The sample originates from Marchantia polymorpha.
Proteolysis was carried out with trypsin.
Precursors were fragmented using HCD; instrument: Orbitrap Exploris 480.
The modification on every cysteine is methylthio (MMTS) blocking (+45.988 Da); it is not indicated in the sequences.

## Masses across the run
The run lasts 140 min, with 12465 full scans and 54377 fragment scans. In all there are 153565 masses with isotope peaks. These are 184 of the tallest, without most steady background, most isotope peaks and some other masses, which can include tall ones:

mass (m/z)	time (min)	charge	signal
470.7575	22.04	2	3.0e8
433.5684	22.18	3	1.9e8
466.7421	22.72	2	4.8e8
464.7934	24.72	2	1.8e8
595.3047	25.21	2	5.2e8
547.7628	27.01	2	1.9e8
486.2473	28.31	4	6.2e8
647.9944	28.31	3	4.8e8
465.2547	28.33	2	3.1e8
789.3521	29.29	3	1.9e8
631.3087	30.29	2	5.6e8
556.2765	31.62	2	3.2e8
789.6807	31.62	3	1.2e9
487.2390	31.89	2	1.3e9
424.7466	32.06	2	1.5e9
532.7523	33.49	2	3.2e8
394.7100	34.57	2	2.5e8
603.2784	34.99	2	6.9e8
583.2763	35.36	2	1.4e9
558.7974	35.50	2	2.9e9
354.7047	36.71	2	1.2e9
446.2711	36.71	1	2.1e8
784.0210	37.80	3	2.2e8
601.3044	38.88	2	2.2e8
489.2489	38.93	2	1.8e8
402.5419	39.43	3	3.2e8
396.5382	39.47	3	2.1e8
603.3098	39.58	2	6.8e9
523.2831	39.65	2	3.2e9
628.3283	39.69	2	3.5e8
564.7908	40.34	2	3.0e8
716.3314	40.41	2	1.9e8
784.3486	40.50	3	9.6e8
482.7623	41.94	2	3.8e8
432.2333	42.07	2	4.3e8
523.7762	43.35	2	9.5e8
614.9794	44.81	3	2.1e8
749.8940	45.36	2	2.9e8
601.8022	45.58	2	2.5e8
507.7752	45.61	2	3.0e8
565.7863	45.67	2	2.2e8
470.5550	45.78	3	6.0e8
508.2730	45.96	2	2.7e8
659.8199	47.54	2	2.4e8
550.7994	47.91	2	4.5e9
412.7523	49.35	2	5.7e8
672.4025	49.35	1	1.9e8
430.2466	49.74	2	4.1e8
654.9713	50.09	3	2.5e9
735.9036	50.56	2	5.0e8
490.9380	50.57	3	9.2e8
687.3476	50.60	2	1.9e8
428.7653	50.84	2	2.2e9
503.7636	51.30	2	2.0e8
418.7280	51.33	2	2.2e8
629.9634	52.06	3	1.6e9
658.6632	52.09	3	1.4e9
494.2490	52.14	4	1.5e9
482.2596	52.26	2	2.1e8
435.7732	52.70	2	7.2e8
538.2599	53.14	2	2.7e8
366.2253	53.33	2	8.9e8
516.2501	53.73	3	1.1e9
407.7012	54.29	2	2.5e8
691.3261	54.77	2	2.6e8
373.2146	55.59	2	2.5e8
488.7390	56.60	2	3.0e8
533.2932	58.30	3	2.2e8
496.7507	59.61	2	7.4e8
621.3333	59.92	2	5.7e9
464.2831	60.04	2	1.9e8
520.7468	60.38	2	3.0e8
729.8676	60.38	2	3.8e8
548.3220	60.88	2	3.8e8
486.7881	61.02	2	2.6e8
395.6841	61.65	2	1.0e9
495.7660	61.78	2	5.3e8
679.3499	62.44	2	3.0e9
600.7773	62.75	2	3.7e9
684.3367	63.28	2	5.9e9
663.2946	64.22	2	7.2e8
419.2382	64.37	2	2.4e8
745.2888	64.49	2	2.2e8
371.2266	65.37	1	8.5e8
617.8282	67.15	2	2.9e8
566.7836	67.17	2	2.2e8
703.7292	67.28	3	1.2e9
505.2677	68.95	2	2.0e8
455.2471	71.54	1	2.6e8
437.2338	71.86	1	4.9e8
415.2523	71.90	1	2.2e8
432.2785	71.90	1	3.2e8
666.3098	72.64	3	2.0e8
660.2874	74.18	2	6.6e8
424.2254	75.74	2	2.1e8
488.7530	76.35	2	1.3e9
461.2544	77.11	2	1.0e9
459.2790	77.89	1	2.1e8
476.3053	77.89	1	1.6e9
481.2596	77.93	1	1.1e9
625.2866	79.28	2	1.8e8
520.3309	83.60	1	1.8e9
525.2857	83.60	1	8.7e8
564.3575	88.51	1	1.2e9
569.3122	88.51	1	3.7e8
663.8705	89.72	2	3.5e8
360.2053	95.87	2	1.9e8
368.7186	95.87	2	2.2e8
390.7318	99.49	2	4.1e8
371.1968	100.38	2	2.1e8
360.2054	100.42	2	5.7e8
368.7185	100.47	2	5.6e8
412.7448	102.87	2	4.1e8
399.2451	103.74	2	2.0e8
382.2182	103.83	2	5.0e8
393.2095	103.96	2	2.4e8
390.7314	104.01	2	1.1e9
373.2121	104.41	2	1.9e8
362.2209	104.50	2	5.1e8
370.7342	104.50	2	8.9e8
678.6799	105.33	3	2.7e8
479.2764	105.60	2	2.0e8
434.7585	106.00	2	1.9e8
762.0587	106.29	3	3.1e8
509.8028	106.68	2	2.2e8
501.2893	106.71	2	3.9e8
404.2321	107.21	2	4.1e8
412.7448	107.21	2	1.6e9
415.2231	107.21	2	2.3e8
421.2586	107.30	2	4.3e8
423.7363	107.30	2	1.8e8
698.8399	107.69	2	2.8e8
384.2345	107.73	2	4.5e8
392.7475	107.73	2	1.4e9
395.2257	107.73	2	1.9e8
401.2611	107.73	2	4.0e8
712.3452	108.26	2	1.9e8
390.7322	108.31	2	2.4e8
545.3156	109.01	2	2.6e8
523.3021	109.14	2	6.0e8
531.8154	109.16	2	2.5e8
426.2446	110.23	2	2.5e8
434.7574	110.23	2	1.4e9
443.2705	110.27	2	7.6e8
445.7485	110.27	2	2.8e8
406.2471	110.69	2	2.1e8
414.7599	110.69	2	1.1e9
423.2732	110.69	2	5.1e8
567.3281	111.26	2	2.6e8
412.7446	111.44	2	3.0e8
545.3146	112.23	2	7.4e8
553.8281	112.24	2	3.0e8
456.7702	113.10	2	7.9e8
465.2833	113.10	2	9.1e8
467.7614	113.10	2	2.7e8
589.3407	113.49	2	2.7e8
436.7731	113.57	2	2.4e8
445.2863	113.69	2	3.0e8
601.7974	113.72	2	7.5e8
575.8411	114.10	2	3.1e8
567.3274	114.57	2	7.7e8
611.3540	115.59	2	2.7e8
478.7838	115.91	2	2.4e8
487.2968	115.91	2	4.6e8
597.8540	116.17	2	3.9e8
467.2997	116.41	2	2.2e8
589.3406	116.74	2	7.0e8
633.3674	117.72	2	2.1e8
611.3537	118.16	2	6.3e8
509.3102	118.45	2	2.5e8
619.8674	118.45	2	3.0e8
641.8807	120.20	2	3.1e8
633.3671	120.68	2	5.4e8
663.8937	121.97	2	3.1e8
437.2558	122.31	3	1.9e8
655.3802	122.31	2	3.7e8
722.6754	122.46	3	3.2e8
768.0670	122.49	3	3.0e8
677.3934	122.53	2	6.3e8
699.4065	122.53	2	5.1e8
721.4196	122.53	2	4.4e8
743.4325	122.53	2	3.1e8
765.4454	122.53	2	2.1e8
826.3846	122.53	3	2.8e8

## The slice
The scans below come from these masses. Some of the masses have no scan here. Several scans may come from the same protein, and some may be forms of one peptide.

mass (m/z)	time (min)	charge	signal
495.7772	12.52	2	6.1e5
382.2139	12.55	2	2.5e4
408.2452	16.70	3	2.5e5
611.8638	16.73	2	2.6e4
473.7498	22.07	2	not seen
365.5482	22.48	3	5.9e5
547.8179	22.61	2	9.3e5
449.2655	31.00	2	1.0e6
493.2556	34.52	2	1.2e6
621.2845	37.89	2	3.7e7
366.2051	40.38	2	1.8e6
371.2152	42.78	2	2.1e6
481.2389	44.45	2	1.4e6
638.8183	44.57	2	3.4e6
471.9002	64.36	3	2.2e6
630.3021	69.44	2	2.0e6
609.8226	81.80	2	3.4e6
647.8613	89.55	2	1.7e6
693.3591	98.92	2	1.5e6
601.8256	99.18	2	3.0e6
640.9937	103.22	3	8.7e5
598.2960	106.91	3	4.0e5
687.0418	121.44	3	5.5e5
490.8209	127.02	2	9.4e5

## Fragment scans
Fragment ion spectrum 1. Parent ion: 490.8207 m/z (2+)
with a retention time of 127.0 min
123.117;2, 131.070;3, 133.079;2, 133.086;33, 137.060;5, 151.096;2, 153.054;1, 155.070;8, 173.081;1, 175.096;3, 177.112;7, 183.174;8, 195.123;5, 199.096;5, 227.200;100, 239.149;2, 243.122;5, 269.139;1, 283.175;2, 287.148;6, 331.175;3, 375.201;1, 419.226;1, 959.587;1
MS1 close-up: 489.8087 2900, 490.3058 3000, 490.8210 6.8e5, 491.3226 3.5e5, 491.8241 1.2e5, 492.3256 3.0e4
Marked peaks: none
First choice: no confident match

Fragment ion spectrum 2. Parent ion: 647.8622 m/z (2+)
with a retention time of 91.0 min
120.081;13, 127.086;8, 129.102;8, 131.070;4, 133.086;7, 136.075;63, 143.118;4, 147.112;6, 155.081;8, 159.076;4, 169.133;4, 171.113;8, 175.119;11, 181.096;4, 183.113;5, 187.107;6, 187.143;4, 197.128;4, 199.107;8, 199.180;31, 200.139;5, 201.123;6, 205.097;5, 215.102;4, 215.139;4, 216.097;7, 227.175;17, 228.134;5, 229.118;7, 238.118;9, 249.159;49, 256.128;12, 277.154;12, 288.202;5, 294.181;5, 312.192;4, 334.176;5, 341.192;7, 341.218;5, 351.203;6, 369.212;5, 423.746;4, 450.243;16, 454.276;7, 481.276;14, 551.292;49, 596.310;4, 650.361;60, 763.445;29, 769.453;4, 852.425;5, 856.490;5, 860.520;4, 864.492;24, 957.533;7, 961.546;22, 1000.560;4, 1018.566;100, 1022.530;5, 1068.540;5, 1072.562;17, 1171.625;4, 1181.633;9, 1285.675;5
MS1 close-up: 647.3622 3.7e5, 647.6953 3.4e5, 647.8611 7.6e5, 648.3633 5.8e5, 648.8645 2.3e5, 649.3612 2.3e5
Marked peaks:
F immonium	120.08
internal GP-CO	127.09
Y immonium	136.08
internal GP	155.08
internal TG	159.08
internal PT-CO	171.11
y1	175.12
internal PT-H2O	181.10
internal VT-H2O	183.11
internal TL-CO	187.14
internal TL-H2O	197.13
internal PT	199.11
internal VT	201.12
internal GF	205.10
internal TL	215.14
internal GPT-H2O	238.12
a2	249.16
internal GPT	256.13
b2	277.15
internal PTL-H2O	294.18
internal PTL	312.19
b3	334.18
internal GPTL	369.21
y8-H2O++	423.75
y4	450.24
y9++	481.28
y5	551.29
y6	650.36
y7	763.45
y8	864.49
y9	961.55
y10-H2O	1000.56
y10	1018.57
y11	1181.63
First choice: LYGPTLVTGFAR
Match confidence: confident
Protein: methylcrotonoyl-CoA carboxylase (Mp_7g14650, A0AAF6BZM1)

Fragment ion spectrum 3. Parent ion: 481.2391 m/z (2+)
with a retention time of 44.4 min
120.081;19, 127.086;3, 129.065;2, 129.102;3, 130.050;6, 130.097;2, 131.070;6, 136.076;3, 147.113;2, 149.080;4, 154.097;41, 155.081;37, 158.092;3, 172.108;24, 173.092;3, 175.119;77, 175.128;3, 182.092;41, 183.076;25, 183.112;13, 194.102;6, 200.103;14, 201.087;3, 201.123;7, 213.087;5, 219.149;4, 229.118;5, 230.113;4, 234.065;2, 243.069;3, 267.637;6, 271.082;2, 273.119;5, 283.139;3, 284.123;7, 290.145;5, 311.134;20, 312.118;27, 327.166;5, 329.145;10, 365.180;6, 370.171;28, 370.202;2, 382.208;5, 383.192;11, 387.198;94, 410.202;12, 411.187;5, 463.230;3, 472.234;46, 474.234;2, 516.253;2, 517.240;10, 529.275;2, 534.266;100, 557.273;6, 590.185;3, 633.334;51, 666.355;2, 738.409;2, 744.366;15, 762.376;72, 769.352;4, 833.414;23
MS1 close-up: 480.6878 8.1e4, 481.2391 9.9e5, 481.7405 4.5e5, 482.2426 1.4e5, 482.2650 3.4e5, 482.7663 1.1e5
Marked peaks:
F immonium	120.08
y1-NH3	158.09
a2	172.11
internal AE-CO	173.09
y1	175.12
b2-H2O	182.09
b2-NH3	183.08
b2	200.10
internal AE	201.09
internal EV-CO	201.12
internal PD	213.09
internal EV	229.12
y4++	267.64
y2-NH3	273.12
y2	290.15
b3-H2O	311.13
b3-NH3	312.12
b3	329.15
y3-NH3	370.17
y3	387.20
b4-H2O	410.20
b4-NH3	411.19
parent-H2O++	472.23
y4-H2O	516.25
y4-NH3	517.24
y4	534.27
b5-H2O	557.27
y5	633.33
y6-H2O	744.37
y6	762.38
b7-H2O	769.35
y7	833.41
First choice: QAEVFPDR
Match confidence: confident
Protein: methylcrotonoyl-CoA carboxylase (Mp_7g14650, A0AAF6BZM1)

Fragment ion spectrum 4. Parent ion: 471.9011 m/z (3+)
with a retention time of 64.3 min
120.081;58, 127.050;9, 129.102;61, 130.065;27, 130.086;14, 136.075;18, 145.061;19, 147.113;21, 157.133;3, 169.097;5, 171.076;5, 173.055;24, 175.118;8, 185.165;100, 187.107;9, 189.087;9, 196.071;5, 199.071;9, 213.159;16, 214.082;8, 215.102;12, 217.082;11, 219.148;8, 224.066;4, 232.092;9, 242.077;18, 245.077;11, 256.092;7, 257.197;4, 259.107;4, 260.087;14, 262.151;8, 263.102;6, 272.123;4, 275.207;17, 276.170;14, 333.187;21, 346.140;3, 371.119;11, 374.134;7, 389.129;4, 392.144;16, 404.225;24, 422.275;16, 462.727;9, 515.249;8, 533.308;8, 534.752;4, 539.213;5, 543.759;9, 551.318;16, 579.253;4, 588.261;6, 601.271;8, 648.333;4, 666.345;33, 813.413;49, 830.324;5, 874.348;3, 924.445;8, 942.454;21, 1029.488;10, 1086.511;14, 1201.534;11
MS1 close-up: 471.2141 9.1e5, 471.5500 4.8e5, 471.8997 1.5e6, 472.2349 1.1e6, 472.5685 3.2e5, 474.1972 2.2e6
Marked peaks:
F immonium	120.08
internal GS-H2O	127.05
y1-H2O	129.10
y1-NH3	130.09
internal GS	145.06
y1	147.11
internal DG	173.06
a2	185.17
internal VD-CO	187.11
internal SE-CO	189.09
internal SE-H2O	199.07
b2	213.16
internal VD	215.10
internal SE	217.08
internal DGS-H2O	242.08
internal DE	245.08
y2-H2O	257.20
internal DGS	260.09
internal FD	263.10
internal VDG	272.12
y2	275.21
internal FK	276.17
internal EFD-H2O	374.13
internal DGSE	389.13
internal EFD	392.14
y3	422.28
y7-H2O++	462.73
y8++	515.25
y4-H2O	533.31
y9-H2O++	534.75
internal FDEF	539.21
y9++	543.76
y4	551.32
y10++	601.27
y5-H2O	648.33
y5	666.35
y6	813.41
y7-H2O	924.45
y7	942.45
y8	1029.49
y9	1086.51
y10	1201.53
First choice: LVDGSEFDEFKK
Match confidence: confident
Protein: methylcrotonoyl-CoA carboxylase (Mp_7g14650, A0AAF6BZM1)

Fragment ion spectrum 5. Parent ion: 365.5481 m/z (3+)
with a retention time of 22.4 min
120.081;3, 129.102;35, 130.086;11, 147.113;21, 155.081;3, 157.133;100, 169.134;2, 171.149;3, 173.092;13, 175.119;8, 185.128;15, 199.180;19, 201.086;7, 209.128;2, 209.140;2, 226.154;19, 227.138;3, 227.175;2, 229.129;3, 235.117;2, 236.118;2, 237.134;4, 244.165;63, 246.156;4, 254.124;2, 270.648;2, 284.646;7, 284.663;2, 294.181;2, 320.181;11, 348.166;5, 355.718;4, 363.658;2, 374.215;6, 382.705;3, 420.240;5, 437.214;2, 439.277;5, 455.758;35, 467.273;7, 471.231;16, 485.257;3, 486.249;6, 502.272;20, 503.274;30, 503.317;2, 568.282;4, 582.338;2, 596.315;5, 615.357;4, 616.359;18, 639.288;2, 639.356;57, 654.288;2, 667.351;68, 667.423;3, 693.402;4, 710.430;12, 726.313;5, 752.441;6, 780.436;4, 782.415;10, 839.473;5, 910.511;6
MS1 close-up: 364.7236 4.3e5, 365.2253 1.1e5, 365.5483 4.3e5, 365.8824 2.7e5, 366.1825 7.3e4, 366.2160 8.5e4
Marked peaks:
y1-H2O	129.10
y1-NH3	130.09
y1	147.11
a2	157.13
b2	185.13
y2-H2O	226.15
y2-NH3	227.14
y2	244.17
internal PVP	294.18
y6++	355.72
y7++	420.24
y8++	455.76
internal NRPV	467.27
internal AENR	471.23
y6-NH3	693.40
y6	710.43
y7	839.47
y8	910.51
First choice: AIAENRPVPK
Match confidence: confident
Protein: Glycosyltransferase (AXG93_2415s1120, A0A176VVU5)

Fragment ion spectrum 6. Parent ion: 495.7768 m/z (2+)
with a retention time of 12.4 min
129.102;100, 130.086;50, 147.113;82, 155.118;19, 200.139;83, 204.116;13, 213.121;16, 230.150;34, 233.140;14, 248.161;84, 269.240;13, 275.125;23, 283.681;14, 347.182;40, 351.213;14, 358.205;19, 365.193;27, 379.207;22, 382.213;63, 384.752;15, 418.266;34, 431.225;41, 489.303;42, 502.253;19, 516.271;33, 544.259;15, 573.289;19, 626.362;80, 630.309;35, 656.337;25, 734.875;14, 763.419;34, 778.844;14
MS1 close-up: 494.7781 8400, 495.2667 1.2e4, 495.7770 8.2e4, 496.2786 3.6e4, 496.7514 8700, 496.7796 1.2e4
Marked peaks:
y1-H2O	129.10
y1-NH3	130.09
y1	147.11
a2	200.14
y2-H2O	230.15
y2	248.16
internal HH	275.13
b3-H2O	347.18
b3	365.19
internal HAGI	379.21
y7++	382.21
y4	418.27
y5	489.30
b4	502.25
b5	573.29
y6	626.36
b6	630.31
y7	763.42
First choice: NLHHAGITK
Match confidence: confident
Protein: methylcrotonoyl-CoA carboxylase (Mp_7g14650, A0AAF6BZM1)

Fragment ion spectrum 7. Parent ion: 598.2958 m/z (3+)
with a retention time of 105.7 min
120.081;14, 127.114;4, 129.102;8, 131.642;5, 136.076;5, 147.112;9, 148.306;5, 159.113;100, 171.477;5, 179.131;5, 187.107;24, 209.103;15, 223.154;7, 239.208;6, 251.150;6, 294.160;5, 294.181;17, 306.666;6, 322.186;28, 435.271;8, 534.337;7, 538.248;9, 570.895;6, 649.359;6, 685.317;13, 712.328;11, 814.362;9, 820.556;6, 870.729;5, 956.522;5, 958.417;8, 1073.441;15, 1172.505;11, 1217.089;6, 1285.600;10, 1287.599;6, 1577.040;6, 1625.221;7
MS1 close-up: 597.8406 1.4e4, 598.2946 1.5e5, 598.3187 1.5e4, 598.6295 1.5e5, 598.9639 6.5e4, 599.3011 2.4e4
Marked peaks:
F immonium	120.08
y1-H2O	129.10
y1	147.11
a2	159.11
b2	187.11
internal AH	209.10
internal HL-CO	223.15
internal HL	251.15
y2	294.18
internal IAH	322.19
internal IAHL	435.27
y4	538.25
y5	685.32
y6	814.36
y8	958.42
y9	1073.44
y10	1172.51
y11	1285.60
First choice: SVIAHLVDGSEFDEFK
Match confidence: confident
Protein: methylcrotonoyl-CoA carboxylase (Mp_7g14650, A0AAF6BZM1)

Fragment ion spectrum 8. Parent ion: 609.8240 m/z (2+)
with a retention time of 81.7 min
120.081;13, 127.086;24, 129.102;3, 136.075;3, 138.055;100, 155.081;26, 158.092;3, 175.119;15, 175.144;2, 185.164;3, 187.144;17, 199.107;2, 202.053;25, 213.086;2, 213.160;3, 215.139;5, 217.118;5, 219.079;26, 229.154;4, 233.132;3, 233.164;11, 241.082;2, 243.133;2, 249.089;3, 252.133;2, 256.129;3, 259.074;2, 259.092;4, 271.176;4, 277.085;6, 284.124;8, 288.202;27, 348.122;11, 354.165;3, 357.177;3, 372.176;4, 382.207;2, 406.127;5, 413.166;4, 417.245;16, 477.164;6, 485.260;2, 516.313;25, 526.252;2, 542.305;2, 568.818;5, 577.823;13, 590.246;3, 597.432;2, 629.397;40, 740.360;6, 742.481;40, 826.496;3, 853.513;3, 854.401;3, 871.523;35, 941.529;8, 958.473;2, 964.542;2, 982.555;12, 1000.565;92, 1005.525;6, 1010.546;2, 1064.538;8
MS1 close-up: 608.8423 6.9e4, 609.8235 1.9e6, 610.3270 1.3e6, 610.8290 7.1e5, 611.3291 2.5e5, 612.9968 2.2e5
Marked peaks:
b2-CH4SO	155.08
y1-NH3	158.09
y1	175.12
internal LV-CO	185.16
internal LV	213.16
internal EL-CO	215.14
b2	219.08
internal EE-H2O	241.08
internal EL	243.13
internal M(+15.99)E-CO	249.09
internal M(+15.99)E-H2O	259.07
internal EE	259.09
y2-NH3	271.18
internal M(+15.99)E	277.09
b3-CH4SO	284.12
y2	288.20
b3	348.12
internal EEL-H2O	354.17
internal EEL	372.18
internal M(+15.99)EE	406.13
b4-CH4SO	413.17
y3	417.25
b4	477.16
internal EELL	485.26
y4	516.31
b5-CH4SO	526.25
parent-CH4SO++	577.82
b5	590.25
y5	629.40
y6	742.48
y7-H2O	853.51
y7	871.52
y8-H2O	982.56
y8	1000.57
First choice: AM(+15.99)EELLVELR
Match confidence: confident
Protein: methylcrotonoyl-CoA carboxylase (Mp_7g14650, A0AAF6BZM1)

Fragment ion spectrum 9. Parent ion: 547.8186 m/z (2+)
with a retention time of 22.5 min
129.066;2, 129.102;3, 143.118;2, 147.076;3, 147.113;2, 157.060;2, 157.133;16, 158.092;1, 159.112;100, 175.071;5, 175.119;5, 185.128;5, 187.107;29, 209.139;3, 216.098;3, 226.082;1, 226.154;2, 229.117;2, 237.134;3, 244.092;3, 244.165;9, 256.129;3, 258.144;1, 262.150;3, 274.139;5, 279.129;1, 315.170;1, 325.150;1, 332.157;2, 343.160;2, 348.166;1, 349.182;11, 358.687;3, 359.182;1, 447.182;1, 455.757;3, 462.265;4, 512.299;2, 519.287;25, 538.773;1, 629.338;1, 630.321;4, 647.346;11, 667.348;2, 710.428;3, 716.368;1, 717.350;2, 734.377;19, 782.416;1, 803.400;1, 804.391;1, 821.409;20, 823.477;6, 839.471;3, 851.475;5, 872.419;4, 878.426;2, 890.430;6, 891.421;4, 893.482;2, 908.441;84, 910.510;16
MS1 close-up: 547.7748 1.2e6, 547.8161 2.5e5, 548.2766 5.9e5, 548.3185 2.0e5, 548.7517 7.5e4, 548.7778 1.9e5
Same neutral mass as scan 5, in a different charge state and at about the same time. Shared peaks include scan 5's b2, y1, y2, y6, y7, y8 and y8++.
Marked peaks:
y1-H2O	129.10
y1	147.11
a2	157.13
b2	185.13
y2-H2O	226.15
y2	244.17
y8++	455.76
y9++	512.30
y6	710.43
a8	823.48
y7	839.47
b8	851.48
y8-NH3	893.48
y8	910.51
First choice: AIAENRPVPK
Match confidence: fairly confident
Protein: Glycosyltransferase (AXG93_2415s1120, A0A176VVU5)
Another precursor seems to contribute: SVSSSQGISSR/2 at m/z 547.77, with y1 175.12, b2 187.11, y2 262.15, b3 274.14, y3 349.18, y4 462.27, y5 519.29, y6 647.35, y7 734.38, y8 821.41, y9 908.44

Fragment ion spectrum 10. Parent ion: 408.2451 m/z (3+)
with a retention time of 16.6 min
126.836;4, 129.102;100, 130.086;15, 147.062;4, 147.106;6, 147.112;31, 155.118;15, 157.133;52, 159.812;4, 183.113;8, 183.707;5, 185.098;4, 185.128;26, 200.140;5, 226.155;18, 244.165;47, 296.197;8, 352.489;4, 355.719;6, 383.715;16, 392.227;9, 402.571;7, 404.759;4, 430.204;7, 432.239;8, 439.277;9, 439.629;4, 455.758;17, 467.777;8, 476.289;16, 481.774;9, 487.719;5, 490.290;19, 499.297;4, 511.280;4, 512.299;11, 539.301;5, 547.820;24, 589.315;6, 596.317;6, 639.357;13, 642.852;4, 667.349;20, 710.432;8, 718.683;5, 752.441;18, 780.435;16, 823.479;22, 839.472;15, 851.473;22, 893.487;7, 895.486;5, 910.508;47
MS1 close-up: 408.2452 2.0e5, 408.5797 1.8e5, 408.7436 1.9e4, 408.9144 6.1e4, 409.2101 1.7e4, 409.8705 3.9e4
Compared with scan 9, the neutral mass is about 128.09 Da heavier. Recurring here: that scan's y1, y2, y6, y7, y8, y8++ and y9++.
Marked peaks:
y1-H2O	129.10
y1-NH3	130.09
y1	147.11
internal AI-CO	157.13
b2-NH3	183.11
internal AI	185.13
b2	200.14
y2-H2O	226.16
y2	244.17
b3-NH3	296.20
y6++	355.72
b7-NH3++	383.72
b7++	392.23
parent-NH3+++	402.57
b8-NH3++	432.24
y8++	455.76
b9-NH3++	481.77
b9++	490.29
y9++	512.30
y10-NH3++	539.30
y10++	547.82
y6	710.43
y7	839.47
y8-NH3	893.49
y8	910.51
First choice: KAIAENRPVPK
Match confidence: confident
Protein: Glycosyltransferase (AXG93_2415s1120, A0A176VVU5)

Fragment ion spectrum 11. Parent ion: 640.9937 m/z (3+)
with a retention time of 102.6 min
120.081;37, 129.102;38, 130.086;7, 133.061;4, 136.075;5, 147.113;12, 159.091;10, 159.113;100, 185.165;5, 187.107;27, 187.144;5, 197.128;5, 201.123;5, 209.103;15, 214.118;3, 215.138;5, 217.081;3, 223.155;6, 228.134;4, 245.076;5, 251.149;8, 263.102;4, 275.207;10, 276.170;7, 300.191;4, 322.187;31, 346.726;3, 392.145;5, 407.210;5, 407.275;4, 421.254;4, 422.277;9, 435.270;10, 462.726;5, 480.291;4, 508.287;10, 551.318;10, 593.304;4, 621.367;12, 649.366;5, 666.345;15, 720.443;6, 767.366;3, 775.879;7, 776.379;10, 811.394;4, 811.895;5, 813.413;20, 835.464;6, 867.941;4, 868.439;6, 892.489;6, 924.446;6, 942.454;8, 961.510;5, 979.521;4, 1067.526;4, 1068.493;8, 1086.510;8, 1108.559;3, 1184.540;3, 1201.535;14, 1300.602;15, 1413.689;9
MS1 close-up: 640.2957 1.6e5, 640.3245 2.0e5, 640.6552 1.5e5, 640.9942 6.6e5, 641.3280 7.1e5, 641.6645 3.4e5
Compared with scan 7, this peptide measures about 128.09 Da heavier. The peaks in common include scan 7's b2 and y1. Moved by the same mass: that scan's y2 to 422.28 (y3 here), y4 to 666.35 (y5 here), y5 to 813.41 (y6 here), y6 to 942.45 (y7 here), y8 to 1086.51 (y9 here).
Marked peaks:
F immonium	120.08
y1-H2O	129.10
y1-NH3	130.09
y1	147.11
a2	159.11
b2	187.11
internal AH	209.10
internal SE	217.08
internal HL-CO	223.16
internal DE	245.08
internal HL	251.15
internal FD	263.10
y2	275.21
internal FK	276.17
b3	300.19
internal IAH	322.19
internal EFD	392.15
y6++	407.21
internal VIAH	421.25
y3	422.28
internal IAHL	435.27
y7-H2O++	462.73
a5	480.29
b5	508.29
y4	551.32
b6	621.37
y5	666.35
b7	720.44
y13-NH3++	767.37
y13++	775.88
y13++ 13C	776.38
y14++	811.39
y14++ 13C	811.90
y6	813.41
b8	835.46
y15++	867.94
y15++ 13C	868.44
b9	892.49
y7-H2O	924.45
y7	942.45
b10-H2O	961.51
b10	979.52
y9-H2O	1068.49
y9	1086.51
b11	1108.56
y10	1201.54
y11	1300.60
y12	1413.69
First choice: SVIAHLVDGSEFDEFKK
Match confidence: confident
Protein: methylcrotonoyl-CoA carboxylase (Mp_7g14650, A0AAF6BZM1)

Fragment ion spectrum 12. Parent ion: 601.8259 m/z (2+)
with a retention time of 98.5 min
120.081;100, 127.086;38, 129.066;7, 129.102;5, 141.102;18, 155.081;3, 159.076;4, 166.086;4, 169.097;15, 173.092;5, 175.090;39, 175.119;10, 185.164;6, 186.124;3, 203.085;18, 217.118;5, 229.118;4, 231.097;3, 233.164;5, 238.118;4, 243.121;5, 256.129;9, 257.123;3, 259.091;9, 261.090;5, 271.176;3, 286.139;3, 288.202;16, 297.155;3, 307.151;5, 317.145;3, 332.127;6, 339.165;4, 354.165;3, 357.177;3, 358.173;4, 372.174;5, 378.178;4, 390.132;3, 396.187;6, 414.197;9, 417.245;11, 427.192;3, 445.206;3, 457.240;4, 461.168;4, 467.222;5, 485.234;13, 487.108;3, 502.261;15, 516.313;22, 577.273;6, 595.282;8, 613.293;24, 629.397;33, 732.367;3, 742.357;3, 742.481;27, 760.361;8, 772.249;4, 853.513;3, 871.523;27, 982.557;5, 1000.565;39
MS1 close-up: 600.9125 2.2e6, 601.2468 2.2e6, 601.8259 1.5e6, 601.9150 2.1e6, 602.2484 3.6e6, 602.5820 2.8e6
Compared with scan 8, the neutral mass is about 16.00 Da lighter. The peaks in common include that scan's y1, y2, y3, y4, y5, y6, y7 and y8. Moved by the same mass: that scan's b2 to 203.09, b3 to 332.13, b4 to 461.17.
Marked peaks:
a2	175.09
y1	175.12
b2	203.09
y2-NH3	271.18
y2	288.20
b3	332.13
internal EEL-H2O	354.17
internal EEL	372.17
internal MEE	390.13
y3	417.25
b4	461.17
y4	516.31
y5	629.40
y6	742.48
y7-H2O	853.51
y7	871.52
y8-H2O	982.56
y8	1000.57
First choice: AMEELLVELR
Match confidence: confident
Protein: methylcrotonoyl-CoA carboxylase (Mp_7g14650, A0AAF6BZM1)

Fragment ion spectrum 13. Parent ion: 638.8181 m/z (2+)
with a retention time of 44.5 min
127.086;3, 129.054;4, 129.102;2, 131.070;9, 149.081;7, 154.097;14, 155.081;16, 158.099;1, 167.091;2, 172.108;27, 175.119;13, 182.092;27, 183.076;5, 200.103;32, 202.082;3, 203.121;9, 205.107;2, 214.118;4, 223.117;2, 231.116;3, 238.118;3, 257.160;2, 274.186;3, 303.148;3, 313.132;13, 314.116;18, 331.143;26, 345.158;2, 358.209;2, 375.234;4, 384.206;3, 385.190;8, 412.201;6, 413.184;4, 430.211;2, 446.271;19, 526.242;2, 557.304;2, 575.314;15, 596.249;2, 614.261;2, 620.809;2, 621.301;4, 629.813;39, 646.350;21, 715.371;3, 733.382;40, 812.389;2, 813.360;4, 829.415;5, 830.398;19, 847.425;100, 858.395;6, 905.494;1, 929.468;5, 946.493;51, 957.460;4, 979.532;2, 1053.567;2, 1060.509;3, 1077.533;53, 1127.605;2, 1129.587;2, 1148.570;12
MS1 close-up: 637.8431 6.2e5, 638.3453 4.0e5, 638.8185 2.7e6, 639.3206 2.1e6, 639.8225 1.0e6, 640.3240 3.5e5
Marked peaks:
a2	172.11
y1	175.12
b2-H2O	182.09
b2-NH3	183.08
b2	200.10
internal NS	202.08
internal MV-CO	203.12
internal VN	214.12
internal MV	231.12
y2-NH3	257.16
y2	274.19
a3	303.15
b3-H2O	313.13
b3-NH3	314.12
b3	331.14
internal MVN	345.16
y3-NH3	358.21
y3	375.23
b4-H2O	412.20
b4-NH3	413.18
b4	430.21
y4	446.27
b5-H2O	526.24
y5-H2O	557.30
y5	575.31
b6-NH3	614.26
parent-H2O++	629.81
y6	646.35
y7-H2O	715.37
y7	733.38
b8-H2O	813.36
y8-H2O	829.42
y8-NH3	830.40
y8	847.43
y9-NH3	929.47
y9	946.49
y10-NH3	1060.51
y10	1077.53
y11	1148.57
First choice: QAMVNSAEATVR
Match confidence: confident
Protein: methylcrotonoyl-CoA carboxylase (Mp_7g14650, A0AAF6BZM1)

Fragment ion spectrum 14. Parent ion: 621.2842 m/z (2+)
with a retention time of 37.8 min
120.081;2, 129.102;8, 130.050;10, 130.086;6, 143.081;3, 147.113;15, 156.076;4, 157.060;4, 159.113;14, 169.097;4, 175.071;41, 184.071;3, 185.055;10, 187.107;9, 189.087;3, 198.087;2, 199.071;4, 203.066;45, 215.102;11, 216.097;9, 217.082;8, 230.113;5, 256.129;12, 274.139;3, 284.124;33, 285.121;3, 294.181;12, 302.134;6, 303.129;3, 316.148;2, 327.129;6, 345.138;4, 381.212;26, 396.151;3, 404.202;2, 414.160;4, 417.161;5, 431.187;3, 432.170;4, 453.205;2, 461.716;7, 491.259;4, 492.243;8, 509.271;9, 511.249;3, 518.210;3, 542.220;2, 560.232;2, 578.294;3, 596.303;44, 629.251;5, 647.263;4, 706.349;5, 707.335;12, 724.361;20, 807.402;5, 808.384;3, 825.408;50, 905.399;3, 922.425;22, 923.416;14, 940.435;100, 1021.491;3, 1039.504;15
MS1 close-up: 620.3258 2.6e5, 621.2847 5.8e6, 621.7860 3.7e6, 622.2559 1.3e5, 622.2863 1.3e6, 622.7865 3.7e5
Marked peaks:
F immonium	120.08
y1-H2O	129.10
y1-NH3	130.09
y1	147.11
internal SV-CO	159.11
internal SV-H2O	169.10
a2	175.07
b2-H2O	185.06
internal SV	187.11
internal DT-CO	189.09
internal QS-H2O	198.09
internal DT-H2O	199.07
b2	203.07
internal VD	215.10
internal QS	216.10
internal DT	217.08
internal TQ	230.11
a3	274.14
b3-H2O	284.12
internal SQS-H2O	285.12
y2	294.18
b3	302.13
internal SQS	303.13
internal VDT	316.15
internal DTQ-H2O	327.13
internal DTQ	345.14
y3	381.21
y7-H2O++	404.20
b4	417.16
internal QSQS	431.19
internal DTQS	432.17
y8-H2O++	461.72
y4-H2O	491.26
y4-NH3	492.24
y4	509.27
y9-H2O++	511.25
b5	518.21
y5-H2O	578.29
y5	596.30
y6-H2O	706.35
y6-NH3	707.34
y6	724.36
y7-H2O	807.40
y7-NH3	808.38
y7	825.41
y8-H2O	922.43
y8-NH3	923.42
y8	940.44
y9-H2O	1021.49
y9	1039.50
First choice: DSVDTQSQSFK
Match confidence: confident
Protein: methylcrotonoyl-CoA carboxylase (Mp_7g14650, A0AAF6BZM1)

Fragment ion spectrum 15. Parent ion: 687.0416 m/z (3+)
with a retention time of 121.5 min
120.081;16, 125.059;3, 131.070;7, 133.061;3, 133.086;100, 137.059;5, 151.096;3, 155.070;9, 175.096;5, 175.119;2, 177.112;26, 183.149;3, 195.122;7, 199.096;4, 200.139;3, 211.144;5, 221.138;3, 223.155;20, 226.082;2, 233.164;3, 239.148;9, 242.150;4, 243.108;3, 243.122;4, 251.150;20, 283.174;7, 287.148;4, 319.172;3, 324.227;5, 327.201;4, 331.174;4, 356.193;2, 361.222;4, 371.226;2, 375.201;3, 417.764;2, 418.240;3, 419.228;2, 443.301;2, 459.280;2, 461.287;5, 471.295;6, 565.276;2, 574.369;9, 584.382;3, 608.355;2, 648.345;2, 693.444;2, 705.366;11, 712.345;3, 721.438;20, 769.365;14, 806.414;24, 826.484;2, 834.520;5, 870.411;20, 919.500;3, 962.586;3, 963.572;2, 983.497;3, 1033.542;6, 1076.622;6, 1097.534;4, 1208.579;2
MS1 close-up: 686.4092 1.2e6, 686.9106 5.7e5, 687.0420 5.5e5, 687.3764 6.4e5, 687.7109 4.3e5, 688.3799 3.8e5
Marked peaks:
F immonium	120.08
y1	175.12
a2	223.16
b2	251.15
y3	319.17
internal IPL	324.23
internal LQN	356.19
b6++	361.22
b7++	417.76
y4	418.24
internal ITGF	419.23
b4	461.29
internal PLIF	471.30
y5	565.28
b5	574.37
internal PLIFL	584.38
y6-CH4SO	648.35
a6	693.44
y7-CH4SO	705.37
y6	712.35
b6	721.44
y7	769.37
y8-CH4SO	806.41
b7	834.52
y8	870.41
y9-CH4SO	919.50
b8	962.59
y9	983.50
y10-CH4SO	1033.54
b9	1076.62
y10	1097.53
y11-NH3	1208.58
First choice: HIPLIFLQNITGFM(+15.99)VGSR
Match confidence: confident
Protein: methylcrotonoyl-CoA carboxylase (Mp_7g14650, A0AAF6BZM1)

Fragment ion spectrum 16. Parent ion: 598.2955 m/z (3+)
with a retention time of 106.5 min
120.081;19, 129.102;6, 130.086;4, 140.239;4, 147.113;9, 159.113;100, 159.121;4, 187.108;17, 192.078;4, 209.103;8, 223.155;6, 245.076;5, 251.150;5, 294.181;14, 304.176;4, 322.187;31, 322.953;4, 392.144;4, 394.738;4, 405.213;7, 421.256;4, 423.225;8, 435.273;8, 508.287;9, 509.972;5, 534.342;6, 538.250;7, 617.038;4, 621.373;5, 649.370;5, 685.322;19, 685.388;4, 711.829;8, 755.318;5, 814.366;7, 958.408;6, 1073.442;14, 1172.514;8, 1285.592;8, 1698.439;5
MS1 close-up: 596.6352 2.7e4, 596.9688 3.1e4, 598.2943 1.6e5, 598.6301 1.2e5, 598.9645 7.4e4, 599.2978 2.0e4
Same precursor as scan 7. Recurring here: scan 7's y2, y4, y5, y6, y8, y9, y10 and y11.
Marked peaks:
F immonium	120.08
y1-H2O	129.10
y1-NH3	130.09
y1	147.11
a2	159.11
b2	187.11
internal AH	209.10
internal HL-CO	223.16
internal DE	245.08
internal HL	251.15
y2	294.18
internal IAH	322.19
internal EFD	392.14
y3-H2O	405.21
internal VIAH	421.26
y3	423.23
internal IAHL	435.27
b5	508.29
y4	538.25
b6	621.37
y5	685.32
y12++	711.83
y6	814.37
y8	958.41
y9	1073.44
y10	1172.51
y11	1285.59
First choice: SVIAHLVDGSEFDEFK
Match confidence: confident
Protein: methylcrotonoyl-CoA carboxylase (Mp_7g14650, A0AAF6BZM1)

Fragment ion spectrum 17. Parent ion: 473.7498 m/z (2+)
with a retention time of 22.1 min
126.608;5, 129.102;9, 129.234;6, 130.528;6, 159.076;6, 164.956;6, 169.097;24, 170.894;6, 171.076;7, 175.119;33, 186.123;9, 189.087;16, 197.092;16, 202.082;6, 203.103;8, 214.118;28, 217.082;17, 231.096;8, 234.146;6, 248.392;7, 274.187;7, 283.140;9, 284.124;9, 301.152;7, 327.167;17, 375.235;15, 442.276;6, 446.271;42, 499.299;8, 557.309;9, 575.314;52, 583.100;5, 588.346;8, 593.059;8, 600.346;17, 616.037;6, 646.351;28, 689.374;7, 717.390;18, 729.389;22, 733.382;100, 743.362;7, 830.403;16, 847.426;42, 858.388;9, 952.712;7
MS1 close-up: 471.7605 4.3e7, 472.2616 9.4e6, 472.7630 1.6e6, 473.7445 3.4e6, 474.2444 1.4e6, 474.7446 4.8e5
Compared with scan 13, the neutral mass is about 330.14 Da lighter. Shared peaks include scan 13's y1, y2, y3, y4, y5, y6, y7 and y8.
Marked peaks:
internal SA	159.08
y1	175.12
a2	186.12
b2-NH3	197.09
internal NS	202.08
b2	214.12
y2	274.19
b3-H2O	283.14
b3-NH3	284.12
b3	301.15
y3	375.24
y4	446.27
y5-H2O	557.31
y5	575.31
y6	646.35
y7	733.38
y8-NH3	830.40
y8	847.43
First choice: VNSAEATVR
Match confidence: confident
Protein: methylcrotonoyl-CoA carboxylase (Mp_7g14650, A0AAF6BZM1)

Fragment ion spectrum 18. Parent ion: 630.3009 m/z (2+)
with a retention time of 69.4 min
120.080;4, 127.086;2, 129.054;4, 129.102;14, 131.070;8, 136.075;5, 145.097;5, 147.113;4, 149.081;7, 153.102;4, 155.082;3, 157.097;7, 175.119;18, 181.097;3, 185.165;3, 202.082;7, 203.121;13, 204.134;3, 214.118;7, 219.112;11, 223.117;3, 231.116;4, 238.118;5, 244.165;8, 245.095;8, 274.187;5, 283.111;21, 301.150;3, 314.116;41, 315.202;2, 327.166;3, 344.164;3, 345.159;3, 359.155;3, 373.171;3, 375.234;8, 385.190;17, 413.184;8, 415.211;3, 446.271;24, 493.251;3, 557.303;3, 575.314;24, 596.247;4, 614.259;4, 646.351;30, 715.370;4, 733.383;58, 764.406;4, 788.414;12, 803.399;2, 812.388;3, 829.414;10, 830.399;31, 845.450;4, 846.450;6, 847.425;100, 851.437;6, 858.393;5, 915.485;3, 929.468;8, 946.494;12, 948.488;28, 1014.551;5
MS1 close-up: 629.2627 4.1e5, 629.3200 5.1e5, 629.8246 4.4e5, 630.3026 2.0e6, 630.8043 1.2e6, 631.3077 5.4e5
Against scan 13, this peptide measures about 17.03 Da lighter. The peaks in common include scan 13's y2, y3, y4, y5, y6, y7, y8 and y9. Shifted by that mass: that scan's b3 to 314.12, b4 to 413.18.
Marked peaks:
a2	155.08
y1	175.12
internal NS	202.08
internal MV-CO	203.12
internal VN	214.12
internal MV	231.12
y2	274.19
internal VNS	301.15
b3	314.12
internal MVN	345.16
internal SAEA	359.16
internal AEAT	373.17
y3	375.23
a4	385.19
b4	413.18
y8-H2O++	415.21
y4	446.27
y5-H2O	557.30
y5	575.31
b6-H2O	596.25
b6	614.26
y6	646.35
y7-H2O	715.37
y7	733.38
y8-H2O	829.41
y8-NH3	830.40
y8	847.43
y9-NH3	929.47
y9	946.49
First choice: (-17.03)-QAMVNSAEATVR
Match confidence: fairly confident
Protein: methylcrotonoyl-CoA carboxylase (Mp_7g14650, A0AAF6BZM1)

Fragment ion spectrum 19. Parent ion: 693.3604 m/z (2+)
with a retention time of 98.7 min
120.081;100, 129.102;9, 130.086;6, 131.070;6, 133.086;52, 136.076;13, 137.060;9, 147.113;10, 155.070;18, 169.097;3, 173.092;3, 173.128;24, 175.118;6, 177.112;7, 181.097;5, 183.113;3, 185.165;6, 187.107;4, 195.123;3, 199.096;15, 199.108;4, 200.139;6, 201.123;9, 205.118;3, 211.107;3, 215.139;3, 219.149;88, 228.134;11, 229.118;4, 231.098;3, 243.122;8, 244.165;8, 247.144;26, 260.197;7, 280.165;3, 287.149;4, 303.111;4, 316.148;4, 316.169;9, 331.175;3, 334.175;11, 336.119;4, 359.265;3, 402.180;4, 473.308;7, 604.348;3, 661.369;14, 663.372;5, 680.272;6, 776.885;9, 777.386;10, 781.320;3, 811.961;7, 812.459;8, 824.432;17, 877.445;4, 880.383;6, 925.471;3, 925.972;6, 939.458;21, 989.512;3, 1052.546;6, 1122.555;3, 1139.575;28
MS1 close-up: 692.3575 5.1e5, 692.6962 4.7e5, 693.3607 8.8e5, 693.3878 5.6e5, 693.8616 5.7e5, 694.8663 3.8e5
Marked peaks:
F immonium	120.08
y1-H2O	129.10
y1-NH3	130.09
Y immonium	136.08
y1	147.11
internal VS-H2O	169.10
internal SL-CO	173.13
internal SL-H2O	183.11
internal VS	187.11
internal SL	201.12
a2	219.15
internal LD	229.12
b2	247.14
y2	260.20
internal GMN	303.11
internal SLD	316.15
b3-H2O	316.17
b3	334.18
internal DYG	336.12
y3	359.27
internal GMNV	402.18
y4	473.31
y5	604.35
y6	661.37
y7	824.43
y8	939.46
y9	1052.55
y10-NH3	1122.56
y10	1139.58
First choice: FVSLDYGMNVLK
Match confidence: confident
Protein: methylcrotonoyl-CoA carboxylase (Mp_7g14650, A0AAF6BZM1)

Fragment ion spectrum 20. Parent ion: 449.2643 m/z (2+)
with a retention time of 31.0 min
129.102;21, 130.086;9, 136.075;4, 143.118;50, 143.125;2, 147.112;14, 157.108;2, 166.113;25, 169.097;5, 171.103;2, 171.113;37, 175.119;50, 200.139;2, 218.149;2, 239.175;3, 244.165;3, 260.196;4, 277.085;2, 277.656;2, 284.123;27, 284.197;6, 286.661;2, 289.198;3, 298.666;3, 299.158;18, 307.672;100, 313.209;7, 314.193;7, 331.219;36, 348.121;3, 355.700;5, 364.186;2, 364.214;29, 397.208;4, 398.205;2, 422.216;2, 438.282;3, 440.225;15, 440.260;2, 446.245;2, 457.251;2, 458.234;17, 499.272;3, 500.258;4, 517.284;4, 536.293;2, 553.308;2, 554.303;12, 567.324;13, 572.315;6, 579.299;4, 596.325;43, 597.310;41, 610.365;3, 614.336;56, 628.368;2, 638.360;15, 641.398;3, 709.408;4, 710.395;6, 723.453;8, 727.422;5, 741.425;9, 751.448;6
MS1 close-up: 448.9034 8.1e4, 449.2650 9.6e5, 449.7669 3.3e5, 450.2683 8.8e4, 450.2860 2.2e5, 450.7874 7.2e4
Marked peaks:
a2	143.12
y1-H2O	157.11
internal PA	169.10
b2	171.11
y1	175.12
internal PAD	284.12
b3	284.20
y5-H2O++	298.67
y5-NH3++	299.16
y5++	307.67
y2-H2O	313.21
y2-NH3	314.19
y2	331.22
y6-NH3++	355.70
y6++	364.21
internal IPAD	397.21
internal PADR	440.23
parent-H2O++	440.26
y3	446.25
y4-H2O	499.27
y4-NH3	500.26
y4	517.28
y5-H2O	596.33
y5-NH3	597.31
y5	614.34
y6-H2O	709.41
y6-NH3	710.40
y6	727.42
First choice: GIIPADRR
Match confidence: confident
Protein: methylcrotonoyl-CoA carboxylase (Mp_7g14650, A0AAF6BZM1)

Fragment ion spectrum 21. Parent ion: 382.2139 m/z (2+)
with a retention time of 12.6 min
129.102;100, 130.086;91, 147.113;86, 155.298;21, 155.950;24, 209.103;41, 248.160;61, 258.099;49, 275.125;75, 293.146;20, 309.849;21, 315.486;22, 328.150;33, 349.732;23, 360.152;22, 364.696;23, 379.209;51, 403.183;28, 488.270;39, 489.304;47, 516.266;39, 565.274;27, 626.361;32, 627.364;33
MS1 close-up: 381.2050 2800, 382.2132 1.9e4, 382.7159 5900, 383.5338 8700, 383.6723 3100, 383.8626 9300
Relative to scan 6, the neutral mass is about 227.13 Da lighter. The two peak together, so the shorter may have broken off the longer in the ion source. The peaks in common include scan 6's y1, y2, y5 and y6. Shifted by that mass: scan 6's b4 to 275.13 (b2 here), b6 to 403.18 (b4 here).
Marked peaks:
y1-H2O	129.10
y1-NH3	130.09
y1	147.11
internal HA	209.10
y2	248.16
b2	275.13
b3-H2O	328.15
internal HAGI	379.21
b4	403.18
a5	488.27
y5	489.30
b5	516.27
y6	626.36
First choice: HHAGITK
Match confidence: confident
Protein: methylcrotonoyl-CoA carboxylase (Mp_7g14650, A0AAF6BZM1)

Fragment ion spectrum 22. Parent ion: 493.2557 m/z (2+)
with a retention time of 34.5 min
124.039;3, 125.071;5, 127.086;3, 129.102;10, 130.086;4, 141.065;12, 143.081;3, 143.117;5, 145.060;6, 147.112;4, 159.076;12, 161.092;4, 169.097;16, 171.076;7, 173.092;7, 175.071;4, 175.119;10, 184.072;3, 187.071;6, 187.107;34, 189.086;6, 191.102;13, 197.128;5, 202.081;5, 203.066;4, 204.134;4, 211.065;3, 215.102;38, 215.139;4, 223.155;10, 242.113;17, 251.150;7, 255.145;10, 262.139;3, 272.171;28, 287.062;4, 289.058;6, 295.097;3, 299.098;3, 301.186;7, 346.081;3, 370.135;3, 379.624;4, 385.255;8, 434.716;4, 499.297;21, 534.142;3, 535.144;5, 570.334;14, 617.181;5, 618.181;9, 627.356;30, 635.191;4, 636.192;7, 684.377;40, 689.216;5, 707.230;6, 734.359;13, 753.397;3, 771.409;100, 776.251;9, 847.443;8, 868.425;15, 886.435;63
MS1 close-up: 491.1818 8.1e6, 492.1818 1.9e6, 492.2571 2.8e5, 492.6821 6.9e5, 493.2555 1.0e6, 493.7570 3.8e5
Marked peaks:
internal SG	145.06
internal DS-CO	175.07
y1	175.12
internal SGG-H2O	184.07
a2	187.11
internal SGG	202.08
internal DS	203.07
b2	215.10
y2-NH3	255.15
y2	272.17
y3	385.26
y9-H2O++	434.72
y4	499.30
y5	570.33
y6	627.36
y7	684.38
y8-H2O	753.40
y8	771.41
y9-H2O	868.43
y9	886.44
First choice: VDSGGANLPR
Match confidence: confident
Protein: methylcrotonoyl-CoA carboxylase (Mp_7g14650, A0AAF6BZM1)

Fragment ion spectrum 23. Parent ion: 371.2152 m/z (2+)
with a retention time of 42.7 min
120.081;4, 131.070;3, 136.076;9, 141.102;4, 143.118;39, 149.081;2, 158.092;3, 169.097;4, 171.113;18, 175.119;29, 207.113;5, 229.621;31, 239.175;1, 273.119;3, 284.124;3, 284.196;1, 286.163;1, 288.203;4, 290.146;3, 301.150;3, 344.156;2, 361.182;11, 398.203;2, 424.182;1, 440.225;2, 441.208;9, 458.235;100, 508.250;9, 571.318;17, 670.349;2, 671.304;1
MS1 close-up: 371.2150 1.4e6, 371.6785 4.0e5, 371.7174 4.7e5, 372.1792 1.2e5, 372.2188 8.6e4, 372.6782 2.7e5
Relative to scan 20, the neutral mass is about 156.10 Da lighter. The peaks in common include scan 20's b2, b3 and y1. Shifted by that mass, divided by the ion's charge: scan 20's y3 to 290.15 (y2 here), y4 to 361.18 (y3 here), y5 to 458.24 (y4 here), y5++ to 229.62 (y4++ here), y6 to 571.32 (y5 here).
Marked peaks:
internal PA-CO	141.10
a2	143.12
y1-NH3	158.09
internal PA	169.10
b2	171.11
y1	175.12
y4++	229.62
y2-NH3	273.12
internal PAD	284.12
b3	284.20
y5++	286.16
y2	290.15
y3-NH3	344.16
y3	361.18
y4-H2O	440.23
y4-NH3	441.21
y4	458.24
y5	571.32
First choice: GIIPADR
Match confidence: fairly confident
Protein: methylcrotonoyl-CoA carboxylase (Mp_7g14650, A0AAF6BZM1)

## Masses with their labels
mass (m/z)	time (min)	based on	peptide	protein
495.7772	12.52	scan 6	NLHHAGITK	methylcrotonoyl-CoA carboxylase (A0AAF6BZM1)
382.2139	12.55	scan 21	HHAGITK	methylcrotonoyl-CoA carboxylase (A0AAF6BZM1)
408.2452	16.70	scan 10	KAIAENRPVPK	Glycosyltransferase (A0A176VVU5)
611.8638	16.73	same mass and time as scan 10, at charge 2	KAIAENRPVPK	Glycosyltransferase (A0A176VVU5)
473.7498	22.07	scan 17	VNSAEATVR	methylcrotonoyl-CoA carboxylase (A0AAF6BZM1)
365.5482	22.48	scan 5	AIAENRPVPK	Glycosyltransferase (A0A176VVU5)
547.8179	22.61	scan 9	AIAENRPVPK	Glycosyltransferase (A0A176VVU5)
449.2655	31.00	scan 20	GIIPADRR	methylcrotonoyl-CoA carboxylase (A0AAF6BZM1)
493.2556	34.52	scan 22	VDSGGANLPR	methylcrotonoyl-CoA carboxylase (A0AAF6BZM1)
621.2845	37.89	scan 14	DSVDTQSQSFK	methylcrotonoyl-CoA carboxylase (A0AAF6BZM1)
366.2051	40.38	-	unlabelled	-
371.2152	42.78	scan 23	GIIPADR	methylcrotonoyl-CoA carboxylase (A0AAF6BZM1)
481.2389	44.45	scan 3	QAEVFPDR	methylcrotonoyl-CoA carboxylase (A0AAF6BZM1)
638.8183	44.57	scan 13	QAMVNSAEATVR	methylcrotonoyl-CoA carboxylase (A0AAF6BZM1)
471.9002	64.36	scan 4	LVDGSEFDEFKK	methylcrotonoyl-CoA carboxylase (A0AAF6BZM1)
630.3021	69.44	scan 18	(-17.03)-QAMVNSAEATVR	methylcrotonoyl-CoA carboxylase (A0AAF6BZM1)
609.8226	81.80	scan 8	AM(+15.99)EELLVELR	methylcrotonoyl-CoA carboxylase (A0AAF6BZM1)
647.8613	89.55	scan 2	LYGPTLVTGFAR	methylcrotonoyl-CoA carboxylase (A0AAF6BZM1)
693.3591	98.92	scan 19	FVSLDYGMNVLK	methylcrotonoyl-CoA carboxylase (A0AAF6BZM1)
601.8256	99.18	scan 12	AMEELLVELR	methylcrotonoyl-CoA carboxylase (A0AAF6BZM1)
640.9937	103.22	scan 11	SVIAHLVDGSEFDEFKK	methylcrotonoyl-CoA carboxylase (A0AAF6BZM1)
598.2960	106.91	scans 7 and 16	SVIAHLVDGSEFDEFK	methylcrotonoyl-CoA carboxylase (A0AAF6BZM1)
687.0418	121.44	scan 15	HIPLIFLQNITGFM(+15.99)VGSR	methylcrotonoyl-CoA carboxylase (A0AAF6BZM1)
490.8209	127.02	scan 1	unlabelled	-

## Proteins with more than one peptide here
- Scans 2, 3, 4, 6, 7, 8, 11, 12, 13, 14, 15, 16, 17, 18, 19, 20, 21, 22 and 23: 16 peptides of methylcrotonoyl-CoA carboxylase (Mp_7g14650, A0AAF6BZM1). These scans cover residues 145-167, 172-181, 294-311, 416-436, 447-454, 461-489 and 523-540 of its 691 residues.
- Scans 5, 9 and 10: 2 peptides of Glycosyltransferase (AXG93_2415s1120, A0A176VVU5). These scans cover residues 238-248 of its 483 residues.